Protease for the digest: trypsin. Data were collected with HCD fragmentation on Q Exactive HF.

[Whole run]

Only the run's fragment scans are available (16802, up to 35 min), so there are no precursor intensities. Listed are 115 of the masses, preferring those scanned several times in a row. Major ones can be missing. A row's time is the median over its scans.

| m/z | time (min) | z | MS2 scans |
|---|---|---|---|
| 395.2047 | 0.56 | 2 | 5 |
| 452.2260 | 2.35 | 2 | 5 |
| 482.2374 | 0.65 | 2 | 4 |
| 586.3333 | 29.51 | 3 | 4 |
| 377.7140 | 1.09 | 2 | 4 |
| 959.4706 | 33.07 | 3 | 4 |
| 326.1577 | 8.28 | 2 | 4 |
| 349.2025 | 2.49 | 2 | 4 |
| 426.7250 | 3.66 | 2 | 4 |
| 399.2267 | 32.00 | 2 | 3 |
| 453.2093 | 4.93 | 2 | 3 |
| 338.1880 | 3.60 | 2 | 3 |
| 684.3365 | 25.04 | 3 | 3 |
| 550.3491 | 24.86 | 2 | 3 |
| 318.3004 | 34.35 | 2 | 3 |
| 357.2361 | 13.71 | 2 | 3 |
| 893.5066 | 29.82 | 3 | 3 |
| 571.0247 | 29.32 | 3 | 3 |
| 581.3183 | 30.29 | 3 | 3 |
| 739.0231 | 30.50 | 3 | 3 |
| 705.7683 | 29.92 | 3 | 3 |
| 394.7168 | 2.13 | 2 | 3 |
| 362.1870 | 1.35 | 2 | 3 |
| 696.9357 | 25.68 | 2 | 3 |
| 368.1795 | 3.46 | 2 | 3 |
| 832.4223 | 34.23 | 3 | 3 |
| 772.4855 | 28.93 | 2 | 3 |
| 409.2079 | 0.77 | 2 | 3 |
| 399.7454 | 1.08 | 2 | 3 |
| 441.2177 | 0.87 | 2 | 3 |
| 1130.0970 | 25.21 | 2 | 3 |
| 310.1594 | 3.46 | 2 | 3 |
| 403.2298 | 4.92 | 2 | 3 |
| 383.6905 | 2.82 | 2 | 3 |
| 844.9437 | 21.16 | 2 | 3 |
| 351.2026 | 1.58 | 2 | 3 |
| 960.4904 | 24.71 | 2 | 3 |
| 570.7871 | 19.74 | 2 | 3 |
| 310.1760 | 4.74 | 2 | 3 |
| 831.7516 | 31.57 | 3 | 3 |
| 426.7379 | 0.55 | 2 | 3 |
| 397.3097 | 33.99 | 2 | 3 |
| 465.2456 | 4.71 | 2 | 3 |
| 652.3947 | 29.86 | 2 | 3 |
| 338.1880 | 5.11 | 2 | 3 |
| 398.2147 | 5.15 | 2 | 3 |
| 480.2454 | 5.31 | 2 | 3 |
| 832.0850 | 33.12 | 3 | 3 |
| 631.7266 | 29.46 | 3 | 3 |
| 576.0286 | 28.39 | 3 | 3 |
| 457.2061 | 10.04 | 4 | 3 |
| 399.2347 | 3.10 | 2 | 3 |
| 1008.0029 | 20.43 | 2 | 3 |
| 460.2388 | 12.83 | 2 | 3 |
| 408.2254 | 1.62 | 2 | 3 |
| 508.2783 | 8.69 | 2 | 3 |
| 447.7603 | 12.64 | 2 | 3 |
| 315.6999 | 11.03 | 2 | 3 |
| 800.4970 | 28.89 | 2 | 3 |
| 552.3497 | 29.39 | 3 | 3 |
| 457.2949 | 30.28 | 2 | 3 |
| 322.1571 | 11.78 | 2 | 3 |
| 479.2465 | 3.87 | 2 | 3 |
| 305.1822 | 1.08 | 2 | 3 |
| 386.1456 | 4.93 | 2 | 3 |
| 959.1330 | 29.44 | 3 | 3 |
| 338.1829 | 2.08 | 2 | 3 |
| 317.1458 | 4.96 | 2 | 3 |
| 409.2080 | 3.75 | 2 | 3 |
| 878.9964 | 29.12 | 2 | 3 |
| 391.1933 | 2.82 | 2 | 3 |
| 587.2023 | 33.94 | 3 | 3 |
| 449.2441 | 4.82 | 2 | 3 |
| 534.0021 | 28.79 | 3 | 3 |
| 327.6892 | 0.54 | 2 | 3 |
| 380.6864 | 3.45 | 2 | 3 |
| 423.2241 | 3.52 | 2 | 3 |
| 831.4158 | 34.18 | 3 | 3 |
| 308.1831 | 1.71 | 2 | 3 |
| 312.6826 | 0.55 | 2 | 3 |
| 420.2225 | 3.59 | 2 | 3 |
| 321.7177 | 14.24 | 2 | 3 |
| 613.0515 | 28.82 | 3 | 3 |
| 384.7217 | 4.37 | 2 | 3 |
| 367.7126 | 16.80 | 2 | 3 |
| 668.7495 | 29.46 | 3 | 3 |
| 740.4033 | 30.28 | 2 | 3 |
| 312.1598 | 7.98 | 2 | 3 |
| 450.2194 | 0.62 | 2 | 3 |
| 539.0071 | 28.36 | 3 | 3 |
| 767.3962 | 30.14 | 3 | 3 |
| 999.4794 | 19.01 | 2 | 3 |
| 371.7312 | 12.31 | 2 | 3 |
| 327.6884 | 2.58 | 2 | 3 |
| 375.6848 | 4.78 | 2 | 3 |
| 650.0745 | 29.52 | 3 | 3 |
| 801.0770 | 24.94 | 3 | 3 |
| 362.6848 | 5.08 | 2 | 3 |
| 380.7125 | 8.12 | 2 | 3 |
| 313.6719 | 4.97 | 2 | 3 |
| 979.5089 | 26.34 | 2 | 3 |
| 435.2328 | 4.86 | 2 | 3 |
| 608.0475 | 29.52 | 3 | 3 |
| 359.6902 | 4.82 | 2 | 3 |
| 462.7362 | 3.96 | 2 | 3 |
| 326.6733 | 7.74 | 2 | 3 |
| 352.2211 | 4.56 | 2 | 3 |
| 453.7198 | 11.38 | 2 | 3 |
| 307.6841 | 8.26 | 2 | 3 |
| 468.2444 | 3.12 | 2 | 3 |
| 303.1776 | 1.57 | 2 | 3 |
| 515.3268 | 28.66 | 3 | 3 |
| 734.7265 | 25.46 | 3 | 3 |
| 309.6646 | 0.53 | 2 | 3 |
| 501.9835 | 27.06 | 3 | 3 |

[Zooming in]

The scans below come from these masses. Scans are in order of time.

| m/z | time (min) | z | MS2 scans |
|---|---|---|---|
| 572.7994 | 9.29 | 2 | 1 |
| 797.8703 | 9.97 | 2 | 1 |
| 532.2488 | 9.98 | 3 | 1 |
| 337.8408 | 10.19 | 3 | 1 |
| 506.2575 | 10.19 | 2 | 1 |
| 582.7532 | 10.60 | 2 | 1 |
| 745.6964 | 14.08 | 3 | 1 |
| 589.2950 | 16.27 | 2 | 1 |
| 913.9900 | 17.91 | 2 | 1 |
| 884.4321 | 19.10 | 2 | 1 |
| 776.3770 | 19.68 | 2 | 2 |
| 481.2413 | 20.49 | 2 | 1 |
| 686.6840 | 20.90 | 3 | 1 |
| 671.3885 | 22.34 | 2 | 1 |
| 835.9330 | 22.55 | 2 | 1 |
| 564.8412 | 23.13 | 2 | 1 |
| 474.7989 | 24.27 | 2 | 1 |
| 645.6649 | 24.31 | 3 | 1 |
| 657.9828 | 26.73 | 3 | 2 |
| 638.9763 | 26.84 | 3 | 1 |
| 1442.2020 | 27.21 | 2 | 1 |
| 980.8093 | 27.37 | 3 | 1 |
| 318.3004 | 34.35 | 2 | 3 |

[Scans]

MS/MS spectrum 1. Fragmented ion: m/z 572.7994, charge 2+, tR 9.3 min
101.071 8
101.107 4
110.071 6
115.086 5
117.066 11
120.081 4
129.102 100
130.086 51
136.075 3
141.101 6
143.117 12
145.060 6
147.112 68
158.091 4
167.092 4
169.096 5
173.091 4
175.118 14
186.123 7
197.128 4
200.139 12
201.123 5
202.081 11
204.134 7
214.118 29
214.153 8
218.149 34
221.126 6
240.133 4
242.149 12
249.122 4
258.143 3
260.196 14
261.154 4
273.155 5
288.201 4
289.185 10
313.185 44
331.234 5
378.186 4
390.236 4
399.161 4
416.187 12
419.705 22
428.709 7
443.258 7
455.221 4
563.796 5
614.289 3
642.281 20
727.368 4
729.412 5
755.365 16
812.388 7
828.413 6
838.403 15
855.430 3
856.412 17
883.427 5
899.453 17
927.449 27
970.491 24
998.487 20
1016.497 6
Candidate sequences:
1) (cam)-SDRPELTAAK (prob. 80%)
2) SD(cam)RPELTAAK (prob. 5%)
Annotated peaks, assuming the first: 101.107: imm. K; 117.066: a1+; 129.102: y1-H2O+; 130.086: y1-NH3+; 145.060: b1+; 147.112: y1+; 173.091: int TA; 200.139: y2-H2O+; 201.123: y2-NH3+; 218.149: y2+; 289.185: y3+; 378.186: b6++; 390.236: y4+; 399.161: b3-NH3+; 416.187: b3+; 419.705: b7-H2O++; 428.709: b7++; 443.258: y8++; 455.221: b8-H2O++; 563.796: prec-H2O++; 614.289: a5+; 642.281: b5+; 727.368: a6+; 729.412: y7+; 755.365: b6+; 828.413: a7+; 838.403: b7-H2O+; 856.412: b7+; 899.453: a8+; 927.449: b8+; 970.491: a9+; 998.487: b9+

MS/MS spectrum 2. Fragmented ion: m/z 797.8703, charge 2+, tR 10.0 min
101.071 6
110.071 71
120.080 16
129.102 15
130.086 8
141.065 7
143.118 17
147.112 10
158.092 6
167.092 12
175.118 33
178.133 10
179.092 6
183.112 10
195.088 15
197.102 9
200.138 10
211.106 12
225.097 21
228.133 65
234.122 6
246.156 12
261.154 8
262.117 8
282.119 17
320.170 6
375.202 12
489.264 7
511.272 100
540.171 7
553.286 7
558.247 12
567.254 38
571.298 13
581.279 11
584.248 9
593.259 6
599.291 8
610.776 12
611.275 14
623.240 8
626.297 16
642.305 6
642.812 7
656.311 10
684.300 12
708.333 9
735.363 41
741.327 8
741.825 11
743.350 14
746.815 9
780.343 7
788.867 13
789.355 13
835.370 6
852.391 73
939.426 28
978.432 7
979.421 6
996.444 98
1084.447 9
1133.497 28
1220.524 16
Candidate sequences:
1) LNFSHGSPEDHQAR (prob. 99%)
Annotated peaks: 101.071: imm. Q; 110.071: imm. H; 120.080: imm. F; 158.092: y1-NH3+; 167.092: int HG-CO; 175.118: y1+; 195.088: int HG; 197.102: int SH-CO; 200.138: a2+; 211.106: b2-NH3+; 225.097: int SH; 228.133: b2+; 234.122: int NF-CO; 246.156: y2+; 262.117: int NF; 282.119: int SHG; 375.202: b3+; 511.272: y4+; 558.247: y10-H2O++; 567.254: y10++; 571.298: a5+; 581.279: b5-H2O+; 599.291: b5+; 610.776: y11++; 611.275: y11++ isotope; 626.297: y5+; 656.311: b6+; 684.300: y12++; 741.327: y13++; 741.825: y13++ isotope; 743.350: b7+; 788.867: prec-H2O++; 789.355: prec-NH3++; 835.370: y7-NH3+; 852.391: y7+; 939.426: y8+; 978.432: y9-H2O+; 979.421: y9-NH3+; 996.444: y9+; 1133.497: y10+; 1220.524: y11+

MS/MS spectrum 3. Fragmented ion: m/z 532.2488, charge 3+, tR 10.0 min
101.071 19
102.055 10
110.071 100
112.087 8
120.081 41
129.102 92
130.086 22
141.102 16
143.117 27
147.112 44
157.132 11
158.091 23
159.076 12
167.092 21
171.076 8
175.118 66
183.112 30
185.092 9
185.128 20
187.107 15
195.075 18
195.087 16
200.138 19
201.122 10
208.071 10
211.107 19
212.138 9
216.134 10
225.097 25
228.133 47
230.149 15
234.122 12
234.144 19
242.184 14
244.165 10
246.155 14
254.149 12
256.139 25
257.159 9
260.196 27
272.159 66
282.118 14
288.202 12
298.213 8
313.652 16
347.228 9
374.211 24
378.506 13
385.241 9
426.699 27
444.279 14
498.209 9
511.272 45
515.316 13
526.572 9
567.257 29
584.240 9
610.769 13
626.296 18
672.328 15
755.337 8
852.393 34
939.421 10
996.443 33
The same neutral mass as scan 2, in a different charge state and at about the same time. Recurring here: scan 2's y2+, y4+, y5+, y7+, y8+, y9+, y10++ and y11++.
Candidate sequences:
1) LNFSHGSPEDHQAR (prob. 99%)
Annotated peaks: 101.071: imm. Q; 102.055: imm. E; 110.071: imm. H; 112.087: imm. R-NH3; 120.081: imm. F; 158.091: y1-NH3+; 167.092: int HG-CO; 175.118: y1+; 185.092: int SP; 195.087: int HG; 200.138: a2+; 211.107: b2-NH3+; 225.097: int SH; 228.133: b2+; 246.155: y2+; 256.139: y4++; 282.118: int SHG; 313.652: y5++; 374.211: y3+; 426.699: y7++; 511.272: y4+; 526.572: prec-NH3+++; 567.257: y10++; 610.769: y11++; 626.296: y5+; 755.337: y6+; 852.393: y7+; 939.421: y8+; 996.443: y9+

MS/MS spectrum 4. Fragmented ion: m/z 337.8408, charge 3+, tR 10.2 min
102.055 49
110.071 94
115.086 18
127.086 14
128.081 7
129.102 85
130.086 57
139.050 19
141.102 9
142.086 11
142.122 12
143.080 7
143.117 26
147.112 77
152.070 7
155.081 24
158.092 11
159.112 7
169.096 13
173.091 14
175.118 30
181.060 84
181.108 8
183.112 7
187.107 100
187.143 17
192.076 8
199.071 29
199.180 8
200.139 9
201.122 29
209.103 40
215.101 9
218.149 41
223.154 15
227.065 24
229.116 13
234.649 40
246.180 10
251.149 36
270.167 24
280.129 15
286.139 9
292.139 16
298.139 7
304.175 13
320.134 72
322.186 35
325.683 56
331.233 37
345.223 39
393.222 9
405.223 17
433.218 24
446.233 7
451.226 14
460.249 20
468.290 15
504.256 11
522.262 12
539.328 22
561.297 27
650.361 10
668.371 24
Candidate sequences:
1) EDVEAHLAK (prob. 99%)
Annotated peaks: 102.055: a1+; 110.071: imm. H; 129.102: y1-H2O+; 130.086: y1-NH3+; 147.112: y1+; 200.139: y2-H2O+; 201.122: y2-NH3+; 218.149: y2+; 227.065: b2-H2O+; 234.649: y4++; 270.167: y5++; 322.186: int AHL; 325.683: y6-H2O++; 331.233: y3+; 393.222: int AHLA; 451.226: int EAHL; 468.290: y4+; 539.328: y5+; 650.361: y6-H2O+; 668.371: y6+

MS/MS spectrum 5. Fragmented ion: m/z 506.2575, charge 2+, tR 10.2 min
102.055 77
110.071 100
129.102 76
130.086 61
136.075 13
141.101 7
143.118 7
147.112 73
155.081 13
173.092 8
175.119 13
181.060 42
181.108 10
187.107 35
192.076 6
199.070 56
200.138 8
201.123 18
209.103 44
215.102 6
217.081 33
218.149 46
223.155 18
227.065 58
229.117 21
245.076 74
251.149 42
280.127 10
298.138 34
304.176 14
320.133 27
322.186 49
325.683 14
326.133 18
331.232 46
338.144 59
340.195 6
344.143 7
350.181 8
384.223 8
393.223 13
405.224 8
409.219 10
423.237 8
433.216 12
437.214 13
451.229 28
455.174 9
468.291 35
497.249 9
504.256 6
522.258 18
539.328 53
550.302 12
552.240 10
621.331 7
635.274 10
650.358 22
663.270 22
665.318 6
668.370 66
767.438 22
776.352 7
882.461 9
Same neutral mass as scan 4, at another charge and at about the same time. The peaks in common include scan 4's y1+, y2+, y3+, y4+, y5+ and y6+.
Candidate sequences:
1) EDVEAHLAK (prob. 99%)
Annotated peaks: 102.055: a1+; 110.071: imm. H; 129.102: y1-H2O+; 130.086: y1-NH3+; 147.112: y1+; 181.108: int AH-CO; 187.107: int DV-CO; 200.138: y2-H2O+; 201.123: y2-NH3+; 209.103: int AH; 215.102: int DV; 217.081: a2+; 218.149: y2+; 223.155: int HL-CO; 227.065: b2-H2O+; 229.117: int VE; 245.076: b2+; 251.149: int HL; 320.133: int EAH-H2O; 322.186: int AHL; 325.683: y6-H2O++; 326.133: b3-H2O+; 331.232: y3+; 338.144: int EAH; 344.143: b3+; 384.223: y7++; 393.223: int AHLA; 437.214: int VEAH; 451.229: int EAHL; 455.174: b4-H2O+; 468.291: y4+; 497.249: prec-H2O++; 539.328: y5+; 650.358: y6-H2O+; 663.270: b6-H2O+; 668.370: y6+; 767.438: y7+; 776.352: b7-H2O+; 882.461: y8+

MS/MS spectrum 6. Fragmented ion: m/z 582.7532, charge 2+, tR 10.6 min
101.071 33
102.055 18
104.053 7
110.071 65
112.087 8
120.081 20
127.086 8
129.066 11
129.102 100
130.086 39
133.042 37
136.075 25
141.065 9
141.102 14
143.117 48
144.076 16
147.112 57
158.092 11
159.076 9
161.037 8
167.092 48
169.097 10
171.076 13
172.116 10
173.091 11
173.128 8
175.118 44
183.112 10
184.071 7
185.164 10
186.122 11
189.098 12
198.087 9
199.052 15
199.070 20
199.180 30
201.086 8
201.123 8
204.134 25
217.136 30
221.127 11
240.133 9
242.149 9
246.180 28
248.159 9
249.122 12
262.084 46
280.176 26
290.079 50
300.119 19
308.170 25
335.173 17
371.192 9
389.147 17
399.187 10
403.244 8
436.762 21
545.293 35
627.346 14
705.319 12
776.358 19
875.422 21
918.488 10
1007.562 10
Candidate sequences:
1) C(cam)EVAC(cam)PSDVK (prob. 99%)
Annotated peaks: 102.055: imm. E; 129.102: y1-H2O+; 130.086: y1-NH3+; 133.042: a1+; 147.112: y1+; 246.180: y2+; 262.084: a2+; 290.079: b2+; 300.119: int PSD; 389.147: b3+; 399.187: int PSDV; 545.293: y5+; 705.319: y6+; 776.358: y7+; 875.422: y8+

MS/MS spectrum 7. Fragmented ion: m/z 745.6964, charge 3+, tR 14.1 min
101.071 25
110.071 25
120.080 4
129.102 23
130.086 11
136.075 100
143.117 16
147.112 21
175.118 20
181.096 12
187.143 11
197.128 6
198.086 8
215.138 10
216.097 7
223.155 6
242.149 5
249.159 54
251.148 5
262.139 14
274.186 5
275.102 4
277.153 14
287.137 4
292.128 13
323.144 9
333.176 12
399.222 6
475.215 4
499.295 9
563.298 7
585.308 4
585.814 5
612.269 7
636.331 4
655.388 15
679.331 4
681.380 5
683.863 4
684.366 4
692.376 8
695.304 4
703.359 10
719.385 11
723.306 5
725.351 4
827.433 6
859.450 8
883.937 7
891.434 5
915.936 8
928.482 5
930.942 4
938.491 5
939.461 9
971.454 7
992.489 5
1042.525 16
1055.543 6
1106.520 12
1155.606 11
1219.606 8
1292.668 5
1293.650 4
Candidate sequences:
1) IYQSTTNAHINTGDGVGM(ox)ALR (prob. 90%)
Annotated peaks: 101.071: imm. Q; 110.071: imm. H; 136.075: imm. Y; 175.118: y1+; 198.086: int QS-H2O; 216.097: int QS; 223.155: int HI-CO; 249.159: a2+; 251.148: int HI; 277.153: b2+; 292.128: int YQ; 323.144: int NAH; 475.215: b4-NH3+; 499.295: y5-CH4SO+; 563.298: y5+; 655.388: y7-CH4SO+; 719.385: y7+; 827.433: y9-CH4SO+; 883.937: y18-CH4SO++; 891.434: y9+; 915.936: y18++; 928.482: y10-CH4SO+; 971.454: y19-NH3++; 992.489: y10+; 1042.525: y11-CH4SO+; 1106.520: y11+; 1155.606: y12-CH4SO+; 1219.606: y12+; 1292.668: y13-CH4SO+

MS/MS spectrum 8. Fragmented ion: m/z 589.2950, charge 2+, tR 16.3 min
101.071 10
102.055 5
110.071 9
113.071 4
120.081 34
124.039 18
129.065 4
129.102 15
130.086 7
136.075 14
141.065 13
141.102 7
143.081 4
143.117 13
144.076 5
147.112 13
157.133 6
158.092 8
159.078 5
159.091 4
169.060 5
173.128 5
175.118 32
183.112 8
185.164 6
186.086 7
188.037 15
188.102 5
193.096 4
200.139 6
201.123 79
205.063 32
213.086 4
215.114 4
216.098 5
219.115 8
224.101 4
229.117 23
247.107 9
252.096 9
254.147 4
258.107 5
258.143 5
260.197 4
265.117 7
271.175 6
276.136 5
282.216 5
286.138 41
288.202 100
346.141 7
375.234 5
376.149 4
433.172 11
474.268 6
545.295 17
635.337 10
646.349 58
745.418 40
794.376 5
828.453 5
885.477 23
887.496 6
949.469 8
Candidate sequences:
1) DLGM(ox)VTAADLR (prob. 99%)
Annotated peaks: 143.081: int AA; 158.092: y1-NH3+; 175.118: y1+; 201.123: a2+; 205.063: int GM(ox); 229.117: b2+; 258.107: int AAD; 258.143: a3+; 271.175: y2-NH3+; 286.138: b3+; 288.202: y2+; 433.172: b4+; 474.268: y4+; 646.349: y6+; 745.418: y7+; 828.453: y8-CH4SO+; 885.477: y9-CH4SO+; 949.469: y9+

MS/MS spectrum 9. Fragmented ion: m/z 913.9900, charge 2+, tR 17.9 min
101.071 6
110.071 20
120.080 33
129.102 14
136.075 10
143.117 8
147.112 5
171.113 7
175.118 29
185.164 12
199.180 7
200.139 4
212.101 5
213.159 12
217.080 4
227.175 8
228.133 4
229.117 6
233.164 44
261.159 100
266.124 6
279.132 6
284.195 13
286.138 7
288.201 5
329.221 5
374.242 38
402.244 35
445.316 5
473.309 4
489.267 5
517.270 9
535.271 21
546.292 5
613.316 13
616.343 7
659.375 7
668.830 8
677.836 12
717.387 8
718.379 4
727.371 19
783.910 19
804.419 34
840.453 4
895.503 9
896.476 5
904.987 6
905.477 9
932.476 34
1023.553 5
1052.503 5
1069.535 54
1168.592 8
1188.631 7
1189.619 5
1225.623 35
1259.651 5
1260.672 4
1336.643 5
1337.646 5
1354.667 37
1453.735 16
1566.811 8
Candidate sequences:
1) FLLVEGVHQSTVDNLR (prob. 99%)
Annotated peaks: 101.071: imm. Q; 110.071: imm. H; 120.080: imm. F; 175.118: y1+; 185.164: int LV-CO; 199.180: int LL-CO; 200.139: int NL-CO; 213.159: int LV; 227.175: int LL; 228.133: int NL; 229.117: int VE; 233.164: a2+; 261.159: b2+; 266.124: int HQ; 286.138: int VEG; 288.201: y2+; 374.242: b3+; 402.244: y3+; 445.316: a4+; 473.309: b4+; 517.270: y4+; 535.271: y9++; 613.316: y11++; 616.343: y5+; 659.375: b6+; 668.830: y12-H2O++; 677.836: y12++; 717.387: y6+; 727.371: y13++; 783.910: y14++; 804.419: y7+; 840.453: y15++; 895.503: b8+; 904.987: prec-H2O++; 905.477: prec-NH3++; 932.476: y8+; 1023.553: b9+; 1052.503: y9-NH3+; 1069.535: y9+; 1168.592: y10+; 1225.623: y11+; 1337.646: y12-NH3+; 1354.667: y12+; 1453.735: y13+; 1566.811: y14+

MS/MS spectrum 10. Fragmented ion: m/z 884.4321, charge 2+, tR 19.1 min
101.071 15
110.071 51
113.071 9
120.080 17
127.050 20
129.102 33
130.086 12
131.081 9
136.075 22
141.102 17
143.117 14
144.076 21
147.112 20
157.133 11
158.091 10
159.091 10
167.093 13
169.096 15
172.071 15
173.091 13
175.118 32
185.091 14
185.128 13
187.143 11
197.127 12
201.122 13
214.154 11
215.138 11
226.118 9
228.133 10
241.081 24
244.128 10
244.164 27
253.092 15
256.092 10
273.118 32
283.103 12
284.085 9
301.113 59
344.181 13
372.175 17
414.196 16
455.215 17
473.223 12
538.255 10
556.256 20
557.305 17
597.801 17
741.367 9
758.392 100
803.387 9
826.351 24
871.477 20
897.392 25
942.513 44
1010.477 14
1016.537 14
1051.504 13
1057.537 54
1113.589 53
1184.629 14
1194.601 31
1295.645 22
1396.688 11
Candidate sequences:
1) (ac)-TDLTTHDALPAWQTR (prob. 99%)
Annotated peaks: 101.071: imm. Q; 110.071: imm. H; 141.102: int PA-CO; 157.133: int AL-CO; 158.091: y1-NH3+; 159.091: imm. W; 169.096: int PA; 175.118: y1+; 185.128: int AL; 187.143: int LT-CO; 197.127: int LT-H2O; 215.138: int LT; 241.081: b2-H2O+; 253.092: int HD; 344.181: a3+; 372.175: b3+; 455.215: b4-H2O+; 473.223: b4+; 556.256: b5-H2O+; 597.801: y10++; 741.367: y6-NH3+; 758.392: y6+; 826.351: b7+; 871.477: y7+; 897.392: b8+; 942.513: y8+; 1010.477: b9+; 1057.537: y9+; 1194.601: y10+; 1295.645: y11+; 1396.688: y12+

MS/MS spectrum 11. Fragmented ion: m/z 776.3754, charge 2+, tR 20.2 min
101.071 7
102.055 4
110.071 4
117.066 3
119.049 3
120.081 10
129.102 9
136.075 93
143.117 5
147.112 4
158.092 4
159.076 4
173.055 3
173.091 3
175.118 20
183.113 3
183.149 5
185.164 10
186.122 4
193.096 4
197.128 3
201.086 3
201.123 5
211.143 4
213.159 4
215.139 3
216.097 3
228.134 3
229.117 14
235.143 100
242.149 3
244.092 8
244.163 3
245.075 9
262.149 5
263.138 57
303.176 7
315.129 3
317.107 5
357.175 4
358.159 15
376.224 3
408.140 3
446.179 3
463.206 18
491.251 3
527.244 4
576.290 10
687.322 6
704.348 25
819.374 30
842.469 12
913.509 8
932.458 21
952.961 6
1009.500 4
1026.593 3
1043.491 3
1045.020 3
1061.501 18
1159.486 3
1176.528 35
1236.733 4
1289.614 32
Candidate sequences:
1) YVIDELDQLC(cam)QR (prob. 99%)
Annotated peaks: 101.071: imm. Q; 102.055: imm. E; 136.075: imm. Y; 158.092: y1-NH3+; 175.118: y1+; 185.164: int VI-CO; 201.123: int ID-CO; 213.159: int VI; 216.097: int DQ-CO; 229.117: int ID; 235.143: a2+; 242.149: int QL; 244.092: int DQ; 245.075: int DE; 263.138: b2+; 303.176: y2+; 357.175: int LDQ; 358.159: int IDE; 376.224: b3+; 446.179: y3-NH3+; 463.206: y3+; 491.251: b4+; 576.290: y4+; 687.322: y5-NH3+; 704.348: y5+; 819.374: y6+; 932.458: y7+; 1043.491: y8-H2O+; 1061.501: y8+; 1176.528: y9+; 1289.614: y10+

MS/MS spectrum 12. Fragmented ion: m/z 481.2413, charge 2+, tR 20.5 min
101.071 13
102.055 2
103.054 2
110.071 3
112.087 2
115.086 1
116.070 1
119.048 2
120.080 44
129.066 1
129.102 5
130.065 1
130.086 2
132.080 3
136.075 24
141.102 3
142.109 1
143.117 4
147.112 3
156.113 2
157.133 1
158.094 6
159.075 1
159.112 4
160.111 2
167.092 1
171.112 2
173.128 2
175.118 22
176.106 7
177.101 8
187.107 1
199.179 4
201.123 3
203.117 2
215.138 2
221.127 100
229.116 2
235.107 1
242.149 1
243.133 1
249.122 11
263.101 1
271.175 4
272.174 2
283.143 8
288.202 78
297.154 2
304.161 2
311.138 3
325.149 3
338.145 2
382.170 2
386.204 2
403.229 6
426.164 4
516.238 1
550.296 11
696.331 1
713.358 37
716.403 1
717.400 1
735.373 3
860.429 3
Candidate sequences:
1) TFYFDIR (prob. 99%)
Annotated peaks: 112.087: imm. R-NH3; 120.080: imm. F; 136.075: imm. Y; 158.094: y1-NH3+; 175.118: y1+; 201.123: int DI-CO; 221.127: a2+; 229.116: int DI; 235.107: int FD-CO; 249.122: b2+; 263.101: int FD; 271.175: y2-NH3+; 283.143: int FY-CO; 288.202: y2+; 311.138: int FY; 386.204: y3-NH3+; 403.229: y3+; 426.164: int YFD; 550.296: y4+; 696.331: y5-NH3+; 713.358: y5+; 860.429: y6+

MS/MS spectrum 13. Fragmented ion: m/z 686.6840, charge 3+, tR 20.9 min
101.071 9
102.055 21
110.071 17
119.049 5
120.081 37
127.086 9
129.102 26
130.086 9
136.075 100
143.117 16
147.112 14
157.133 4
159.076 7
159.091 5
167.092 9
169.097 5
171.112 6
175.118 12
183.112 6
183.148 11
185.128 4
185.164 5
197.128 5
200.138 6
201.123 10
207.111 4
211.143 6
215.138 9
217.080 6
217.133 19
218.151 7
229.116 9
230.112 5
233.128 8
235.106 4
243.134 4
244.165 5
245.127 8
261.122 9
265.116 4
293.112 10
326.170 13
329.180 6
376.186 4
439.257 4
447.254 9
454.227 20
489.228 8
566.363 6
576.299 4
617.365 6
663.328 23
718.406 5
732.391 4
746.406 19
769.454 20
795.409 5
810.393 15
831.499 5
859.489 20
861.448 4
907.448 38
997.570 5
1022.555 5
Candidate sequences:
1) KIEFVEIYEPFSETQAK (prob. 99%)
Annotated peaks: 101.071: imm. Q; 102.055: imm. E; 120.081: imm. F; 129.102: y1-H2O+; 130.086: y1-NH3+; 136.075: imm. Y; 147.112: y1+; 200.138: y2-H2O+; 201.123: y2-NH3+; 207.111: int FS-CO; 215.138: int IE-CO; 217.080: int SE; 217.133: int PF-CO; 218.151: y2+; 229.116: int VE; 230.112: int TQ; 235.106: int FS; 243.134: int IE; 245.127: int PF; 265.116: int YE-CO; 293.112: int YE; 329.180: y3-NH3+; 376.186: int EFV; 447.254: y4+; 454.227: y8++; 576.299: y5+; 617.365: b5+; 663.328: y6+; 718.406: a6+; 746.406: b6+; 810.393: y7+; 831.499: a7+; 859.489: b7+; 907.448: y8+; 1022.555: b8+

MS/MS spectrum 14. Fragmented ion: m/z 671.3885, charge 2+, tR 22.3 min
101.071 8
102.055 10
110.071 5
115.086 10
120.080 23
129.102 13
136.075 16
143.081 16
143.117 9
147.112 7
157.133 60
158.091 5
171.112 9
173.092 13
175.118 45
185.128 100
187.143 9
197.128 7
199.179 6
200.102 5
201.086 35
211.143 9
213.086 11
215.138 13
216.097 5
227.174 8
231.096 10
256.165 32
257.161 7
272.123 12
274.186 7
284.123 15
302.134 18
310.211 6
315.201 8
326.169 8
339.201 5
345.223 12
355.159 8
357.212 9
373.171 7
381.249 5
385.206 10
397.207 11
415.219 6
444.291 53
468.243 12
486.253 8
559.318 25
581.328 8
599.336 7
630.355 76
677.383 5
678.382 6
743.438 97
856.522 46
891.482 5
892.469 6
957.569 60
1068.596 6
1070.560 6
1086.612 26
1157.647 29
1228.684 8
Candidate sequences:
1) LAAETLLADVAVR (prob. 99%)
Annotated peaks: 102.055: imm. E; 115.086: int AA-CO; 143.081: int AA; 143.117: int VA-CO; 157.133: a2+; 158.091: y1-NH3+; 171.112: int VA; 173.092: int AE-CO; 175.118: y1+; 185.128: b2+; 187.143: int TL-CO; 197.128: int TL-H2O; 199.179: int LL-CO; 201.086: int AE; 213.086: int ET-H2O; 215.138: int TL; 227.174: int LL; 231.096: int ET; 256.165: b3+; 257.161: y2-NH3+; 272.123: int AAE; 274.186: y2+; 284.123: int AET-H2O; 302.134: int AET; 345.223: y3+; 357.212: a4+; 373.171: int AAET; 385.206: b4+; 415.219: int AETL; 444.291: y4+; 468.243: b5-H2O+; 486.253: b5+; 559.318: y5+; 581.328: b6-H2O+; 599.336: b6+; 630.355: y6+; 743.438: y7+; 856.522: y8+; 957.569: y9+; 1068.596: b11+; 1086.612: y10+; 1157.647: y11+; 1228.684: y12+

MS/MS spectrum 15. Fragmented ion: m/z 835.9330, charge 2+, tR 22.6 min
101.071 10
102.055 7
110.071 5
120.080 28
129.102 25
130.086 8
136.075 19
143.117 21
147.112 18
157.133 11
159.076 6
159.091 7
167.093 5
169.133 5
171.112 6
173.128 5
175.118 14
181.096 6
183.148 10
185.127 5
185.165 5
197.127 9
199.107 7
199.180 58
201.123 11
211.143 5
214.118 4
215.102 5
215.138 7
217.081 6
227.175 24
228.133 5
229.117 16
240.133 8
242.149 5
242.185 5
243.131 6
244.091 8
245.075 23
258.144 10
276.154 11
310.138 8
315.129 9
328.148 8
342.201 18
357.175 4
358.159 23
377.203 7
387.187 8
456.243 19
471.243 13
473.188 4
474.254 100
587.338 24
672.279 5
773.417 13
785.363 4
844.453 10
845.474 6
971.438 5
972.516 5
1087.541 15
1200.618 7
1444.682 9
Candidate sequences:
1) ILDELDQAWLPTEK (prob. 99%)
Annotated peaks: 101.071: imm. Q; 102.055: imm. E; 129.102: y1-H2O+; 130.086: y1-NH3+; 147.112: y1+; 159.091: imm. W; 171.112: int PT-CO; 181.096: int PT-H2O; 183.148: int LP-CO; 199.107: int PT; 199.180: a2+; 201.123: int LD-CO; 211.143: int LP; 215.138: int EL-CO; 217.081: int DE-CO; 227.175: b2+; 229.117: int LD; 243.131: int EL; 244.091: int DQ; 245.075: int DE; 258.144: y2-H2O+; 276.154: y2+; 310.138: int PTE-H2O; 315.129: int DQA; 328.148: int PTE; 342.201: b3+; 357.175: int LDQ; 358.159: int LDE; 377.203: y3+; 456.243: y4-H2O+; 471.243: b4+; 473.188: int DELD; 474.254: y4+; 587.338: y5+; 773.417: y6+; 844.453: y7+; 972.516: y8+; 1087.541: y9+; 1200.618: y10+; 1444.682: y12+

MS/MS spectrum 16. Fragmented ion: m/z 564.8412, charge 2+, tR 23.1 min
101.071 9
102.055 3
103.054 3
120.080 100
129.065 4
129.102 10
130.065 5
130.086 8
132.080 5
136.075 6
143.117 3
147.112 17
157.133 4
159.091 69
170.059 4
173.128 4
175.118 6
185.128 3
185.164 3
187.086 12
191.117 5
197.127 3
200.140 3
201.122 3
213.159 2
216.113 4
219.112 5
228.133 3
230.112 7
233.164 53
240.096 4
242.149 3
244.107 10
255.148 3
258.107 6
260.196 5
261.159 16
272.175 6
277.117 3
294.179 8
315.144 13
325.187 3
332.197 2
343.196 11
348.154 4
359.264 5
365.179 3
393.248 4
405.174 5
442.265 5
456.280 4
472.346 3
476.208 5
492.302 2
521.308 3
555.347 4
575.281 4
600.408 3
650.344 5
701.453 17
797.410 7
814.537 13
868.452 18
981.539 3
Candidate sequences:
1) AGWLTQLVIK (prob. 99%)
Annotated peaks: 101.071: a2+; 129.065: b2+; 129.102: y1-H2O+; 130.086: y1-NH3+; 147.112: y1+; 159.091: imm. W; 260.196: y2+; 315.144: b3+; 325.187: int LTQ-H2O; 343.196: int LTQ; 359.264: y3+; 442.265: int TQLV; 456.280: int LTQL; 472.346: y4+; 492.302: y8-NH3++; 600.408: y5+; 701.453: y6+; 814.537: y7+

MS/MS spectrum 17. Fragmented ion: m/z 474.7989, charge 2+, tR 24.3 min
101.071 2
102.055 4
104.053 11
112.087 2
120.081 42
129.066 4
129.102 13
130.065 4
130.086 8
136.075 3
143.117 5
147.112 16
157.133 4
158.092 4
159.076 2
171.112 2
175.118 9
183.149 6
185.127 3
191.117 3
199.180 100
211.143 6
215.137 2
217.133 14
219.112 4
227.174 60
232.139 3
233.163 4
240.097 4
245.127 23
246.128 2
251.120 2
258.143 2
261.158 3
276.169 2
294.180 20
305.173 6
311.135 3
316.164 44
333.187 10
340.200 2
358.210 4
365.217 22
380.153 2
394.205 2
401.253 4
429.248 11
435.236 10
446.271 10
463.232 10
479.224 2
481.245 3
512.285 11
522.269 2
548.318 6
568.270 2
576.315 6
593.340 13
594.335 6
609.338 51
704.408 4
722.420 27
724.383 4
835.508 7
Candidate sequences:
1) ILLPFAFK (prob. 99%)
Annotated peaks: 120.081: imm. F; 129.102: y1-H2O+; 130.086: y1-NH3+; 147.112: y1+; 183.149: int LP-CO; 191.117: int FA-CO; 199.180: a2+; 211.143: int LP; 217.133: int PF-CO; 219.112: int FA; 227.174: b2+; 245.127: int PF; 276.169: y2-H2O+; 294.180: y2+; 305.173: y5++; 316.164: int PFA; 358.210: int LPF; 365.217: y3+; 429.248: int LPFA; 463.232: int PFAF; 512.285: y4+; 609.338: y5+; 722.420: y6+; 835.508: y7+

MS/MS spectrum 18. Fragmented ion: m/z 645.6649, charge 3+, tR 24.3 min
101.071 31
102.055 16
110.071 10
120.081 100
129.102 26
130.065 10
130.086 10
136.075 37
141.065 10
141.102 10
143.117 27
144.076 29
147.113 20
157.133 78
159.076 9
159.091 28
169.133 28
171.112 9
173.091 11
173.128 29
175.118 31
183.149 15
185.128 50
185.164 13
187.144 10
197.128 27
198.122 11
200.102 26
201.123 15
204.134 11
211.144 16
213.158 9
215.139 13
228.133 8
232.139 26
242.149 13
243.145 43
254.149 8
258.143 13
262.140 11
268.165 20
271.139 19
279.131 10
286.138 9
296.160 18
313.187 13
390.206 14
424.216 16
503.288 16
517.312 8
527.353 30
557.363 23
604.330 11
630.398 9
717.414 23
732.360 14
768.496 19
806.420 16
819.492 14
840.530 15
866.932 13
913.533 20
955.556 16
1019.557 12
Candidate sequences:
1) AIADGDFFANPVLTAAVDK (prob. 90%)
Annotated peaks: 120.081: imm. F; 129.102: y1-H2O+; 130.086: y1-NH3+; 147.113: y1+; 157.133: a2+; 185.128: b2+; 242.149: int AAV; 262.140: y2+; 286.138: int AVD; 503.288: y5+; 604.330: y6+; 717.414: y7+; 866.932: y17-H2O++; 913.533: y9+

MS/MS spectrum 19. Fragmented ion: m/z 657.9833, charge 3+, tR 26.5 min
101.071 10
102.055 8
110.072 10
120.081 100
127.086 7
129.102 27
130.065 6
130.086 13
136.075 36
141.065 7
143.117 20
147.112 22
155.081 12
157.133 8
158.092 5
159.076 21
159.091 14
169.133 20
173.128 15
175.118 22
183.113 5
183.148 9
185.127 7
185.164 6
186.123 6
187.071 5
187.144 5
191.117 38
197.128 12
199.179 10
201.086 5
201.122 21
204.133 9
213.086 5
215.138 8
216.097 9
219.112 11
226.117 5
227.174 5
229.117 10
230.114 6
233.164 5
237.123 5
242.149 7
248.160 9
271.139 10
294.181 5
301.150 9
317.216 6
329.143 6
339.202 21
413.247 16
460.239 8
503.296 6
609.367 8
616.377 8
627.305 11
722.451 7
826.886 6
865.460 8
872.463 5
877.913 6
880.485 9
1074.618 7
Candidate sequences:
1) AFTSEEFTH(cam)FLEDLTK (prob. 30%)
Annotated peaks: 102.055: imm. E; 110.072: imm. H; 120.081: imm. F; 129.102: y1-H2O+; 130.086: y1-NH3+; 147.112: y1+; 191.117: a2+; 219.112: b2+; 248.160: y2+; 826.886: y13++; 865.460: y7+

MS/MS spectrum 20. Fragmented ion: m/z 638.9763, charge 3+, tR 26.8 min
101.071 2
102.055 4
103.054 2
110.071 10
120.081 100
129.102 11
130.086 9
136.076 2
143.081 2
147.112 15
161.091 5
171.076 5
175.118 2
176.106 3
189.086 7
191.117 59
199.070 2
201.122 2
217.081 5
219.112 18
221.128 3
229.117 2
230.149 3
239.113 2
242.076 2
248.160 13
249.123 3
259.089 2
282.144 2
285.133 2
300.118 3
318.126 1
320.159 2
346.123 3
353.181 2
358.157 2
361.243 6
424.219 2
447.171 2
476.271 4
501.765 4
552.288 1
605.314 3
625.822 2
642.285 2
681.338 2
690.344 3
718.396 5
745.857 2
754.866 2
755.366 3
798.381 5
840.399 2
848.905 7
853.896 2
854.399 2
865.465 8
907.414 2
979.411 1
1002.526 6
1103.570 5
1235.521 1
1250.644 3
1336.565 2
Candidate sequences:
1) AFTSEEFTHFLEDLTK (prob. 99%)
Annotated peaks: 102.055: imm. E; 110.071: imm. H; 120.081: imm. F; 129.102: y1-H2O+; 130.086: y1-NH3+; 147.112: y1+; 161.091: int TS-CO; 171.076: int TS-H2O; 189.086: int TS; 191.117: a2+; 199.070: int SE-H2O; 201.122: int DL-CO; 217.081: int SE; 219.112: b2+; 221.128: int FT-CO; 229.117: int DL; 230.149: y2-H2O+; 239.113: int TH; 248.160: y2+; 249.123: int FT; 259.089: int EE; 285.133: int HF; 300.118: int TSE-H2O; 318.126: int TSE; 320.159: b3+; 346.123: int SEE; 358.157: int LED; 361.243: y3+; 447.171: int TSEE; 476.271: y4+; 501.765: y8++; 552.288: y9++; 605.314: y5+; 625.822: y10++; 681.338: y11-H2O++; 690.344: y11++; 718.396: y6+; 745.857: y12-H2O++; 754.866: y12++; 755.366: y12++ isotope; 798.381: y13++; 840.399: y14-NH3++; 848.905: y14++; 865.465: y7+; 1002.526: y8+; 1103.570: y9+; 1250.644: y10+

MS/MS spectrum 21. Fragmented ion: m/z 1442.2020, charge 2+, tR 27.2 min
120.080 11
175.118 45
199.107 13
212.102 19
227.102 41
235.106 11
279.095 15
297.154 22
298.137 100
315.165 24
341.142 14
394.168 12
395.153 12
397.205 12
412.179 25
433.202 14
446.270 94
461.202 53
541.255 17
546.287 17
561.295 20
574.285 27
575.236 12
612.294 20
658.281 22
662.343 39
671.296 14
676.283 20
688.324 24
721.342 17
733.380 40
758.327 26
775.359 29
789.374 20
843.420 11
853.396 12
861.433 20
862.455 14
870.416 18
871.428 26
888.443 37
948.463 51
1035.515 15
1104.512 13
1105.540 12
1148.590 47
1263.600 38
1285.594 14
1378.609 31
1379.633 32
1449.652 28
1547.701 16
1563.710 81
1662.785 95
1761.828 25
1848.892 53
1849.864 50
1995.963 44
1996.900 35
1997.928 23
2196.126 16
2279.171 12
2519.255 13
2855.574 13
Candidate sequences:
1) VTNPEAYLFSVVNADDSLSQATDSALR (prob. 99%)
Annotated peaks: 120.080: imm. F; 175.118: y1+; 199.107: int PE-CO; 212.102: int NP; 227.102: int PE; 235.106: int AY; 297.154: b3-H2O+; 298.137: b3-NH3+; 315.165: b3+; 341.142: int NPE; 412.179: int NPEA; 446.270: y4+; 461.202: int PEAY; 541.255: b5+; 561.295: y5+; 574.285: int PEAYL; 612.294: b6+; 662.343: y6+; 733.380: y7+; 758.327: b7-NH3+; 775.359: b7+; 843.420: y8-H2O+; 861.433: y8+; 870.416: b8-H2O+; 871.428: b8-NH3+; 888.443: b8+; 948.463: y9+; 1035.515: b9+; 1104.512: b10-H2O+; 1148.590: y11+; 1263.600: y12+; 1449.652: y14+; 1563.710: y15+; 1662.785: y16+; 1761.828: y17+; 1848.892: y18+; 1995.963: y19+

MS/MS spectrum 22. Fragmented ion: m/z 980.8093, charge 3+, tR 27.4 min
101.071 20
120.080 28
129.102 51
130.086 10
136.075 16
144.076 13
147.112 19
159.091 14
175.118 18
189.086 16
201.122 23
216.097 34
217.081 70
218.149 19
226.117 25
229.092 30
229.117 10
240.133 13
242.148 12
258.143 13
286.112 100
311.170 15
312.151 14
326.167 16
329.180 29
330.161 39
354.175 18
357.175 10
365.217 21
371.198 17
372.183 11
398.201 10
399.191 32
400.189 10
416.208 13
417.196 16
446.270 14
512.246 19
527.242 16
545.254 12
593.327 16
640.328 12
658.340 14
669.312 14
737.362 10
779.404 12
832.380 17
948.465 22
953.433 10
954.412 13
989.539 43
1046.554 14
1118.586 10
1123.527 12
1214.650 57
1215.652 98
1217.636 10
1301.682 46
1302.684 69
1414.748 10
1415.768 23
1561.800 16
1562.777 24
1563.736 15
Candidate sequences:
1) (cam)-VTNPEAYLFSVVNADDSLSQATDSALR (prob. 40%)
Annotated peaks: 101.071: imm. Q; 120.080: imm. F; 129.102: a1+; 136.075: imm. Y; 175.118: y1+; 240.133: b2-H2O+; 258.143: b2+; 354.175: b3-H2O+; 372.183: b3+; 446.270: y4+; 669.312: b6+; 832.380: b7+; 948.465: y9+; 1562.777: b14+; 1563.736: y15+

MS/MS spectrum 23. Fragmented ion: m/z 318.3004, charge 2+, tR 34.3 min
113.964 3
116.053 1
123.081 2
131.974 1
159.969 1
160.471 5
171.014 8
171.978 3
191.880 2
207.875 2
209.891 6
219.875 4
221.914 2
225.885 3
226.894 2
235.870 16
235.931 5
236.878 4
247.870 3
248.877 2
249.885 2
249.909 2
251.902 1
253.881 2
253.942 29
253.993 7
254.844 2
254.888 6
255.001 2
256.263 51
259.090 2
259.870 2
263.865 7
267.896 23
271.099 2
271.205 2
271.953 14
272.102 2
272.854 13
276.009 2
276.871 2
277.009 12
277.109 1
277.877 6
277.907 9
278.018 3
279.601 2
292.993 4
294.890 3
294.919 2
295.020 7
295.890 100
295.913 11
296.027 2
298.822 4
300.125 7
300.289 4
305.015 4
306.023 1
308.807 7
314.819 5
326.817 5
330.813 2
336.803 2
Candidate sequences: no peptide assigned

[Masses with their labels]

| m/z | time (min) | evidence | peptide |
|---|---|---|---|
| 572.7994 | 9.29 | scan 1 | (cam)-SDRPELTAAK (site uncertain) |
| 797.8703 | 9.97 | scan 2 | LNFSHGSPEDHQAR |
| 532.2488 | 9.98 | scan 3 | LNFSHGSPEDHQAR |
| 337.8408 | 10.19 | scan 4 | EDVEAHLAK |
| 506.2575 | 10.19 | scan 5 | EDVEAHLAK |
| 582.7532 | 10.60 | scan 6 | C(cam)EVAC(cam)PSDVK |
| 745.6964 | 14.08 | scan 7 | IYQSTTNAHINTGDGVGM(ox)ALR |
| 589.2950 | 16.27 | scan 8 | DLGM(ox)VTAADLR |
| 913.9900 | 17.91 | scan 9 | FLLVEGVHQSTVDNLR |
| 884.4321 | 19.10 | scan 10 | (ac)-TDLTTHDALPAWQTR |
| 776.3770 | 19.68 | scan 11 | YVIDELDQLC(cam)QR |
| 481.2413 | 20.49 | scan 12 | TFYFDIR |
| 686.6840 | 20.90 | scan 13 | KIEFVEIYEPFSETQAK |
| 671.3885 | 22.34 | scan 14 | LAAETLLADVAVR |
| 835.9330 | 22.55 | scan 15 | ILDELDQAWLPTEK |
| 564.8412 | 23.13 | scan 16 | AGWLTQLVIK |
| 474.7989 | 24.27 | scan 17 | ILLPFAFK |
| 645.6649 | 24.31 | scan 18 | AIADGDFFANPVLTAAVDK |
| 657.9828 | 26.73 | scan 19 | AFTSEEFTH(cam)FLEDLTK (only a guess) |
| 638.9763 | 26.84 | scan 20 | AFTSEEFTHFLEDLTK |
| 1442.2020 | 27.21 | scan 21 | VTNPEAYLFSVVNADDSLSQATDSALR |
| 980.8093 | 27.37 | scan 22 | (cam)-VTNPEAYLFSVVNADDSLSQATDSALR (only a guess) |
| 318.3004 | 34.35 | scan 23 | unknown |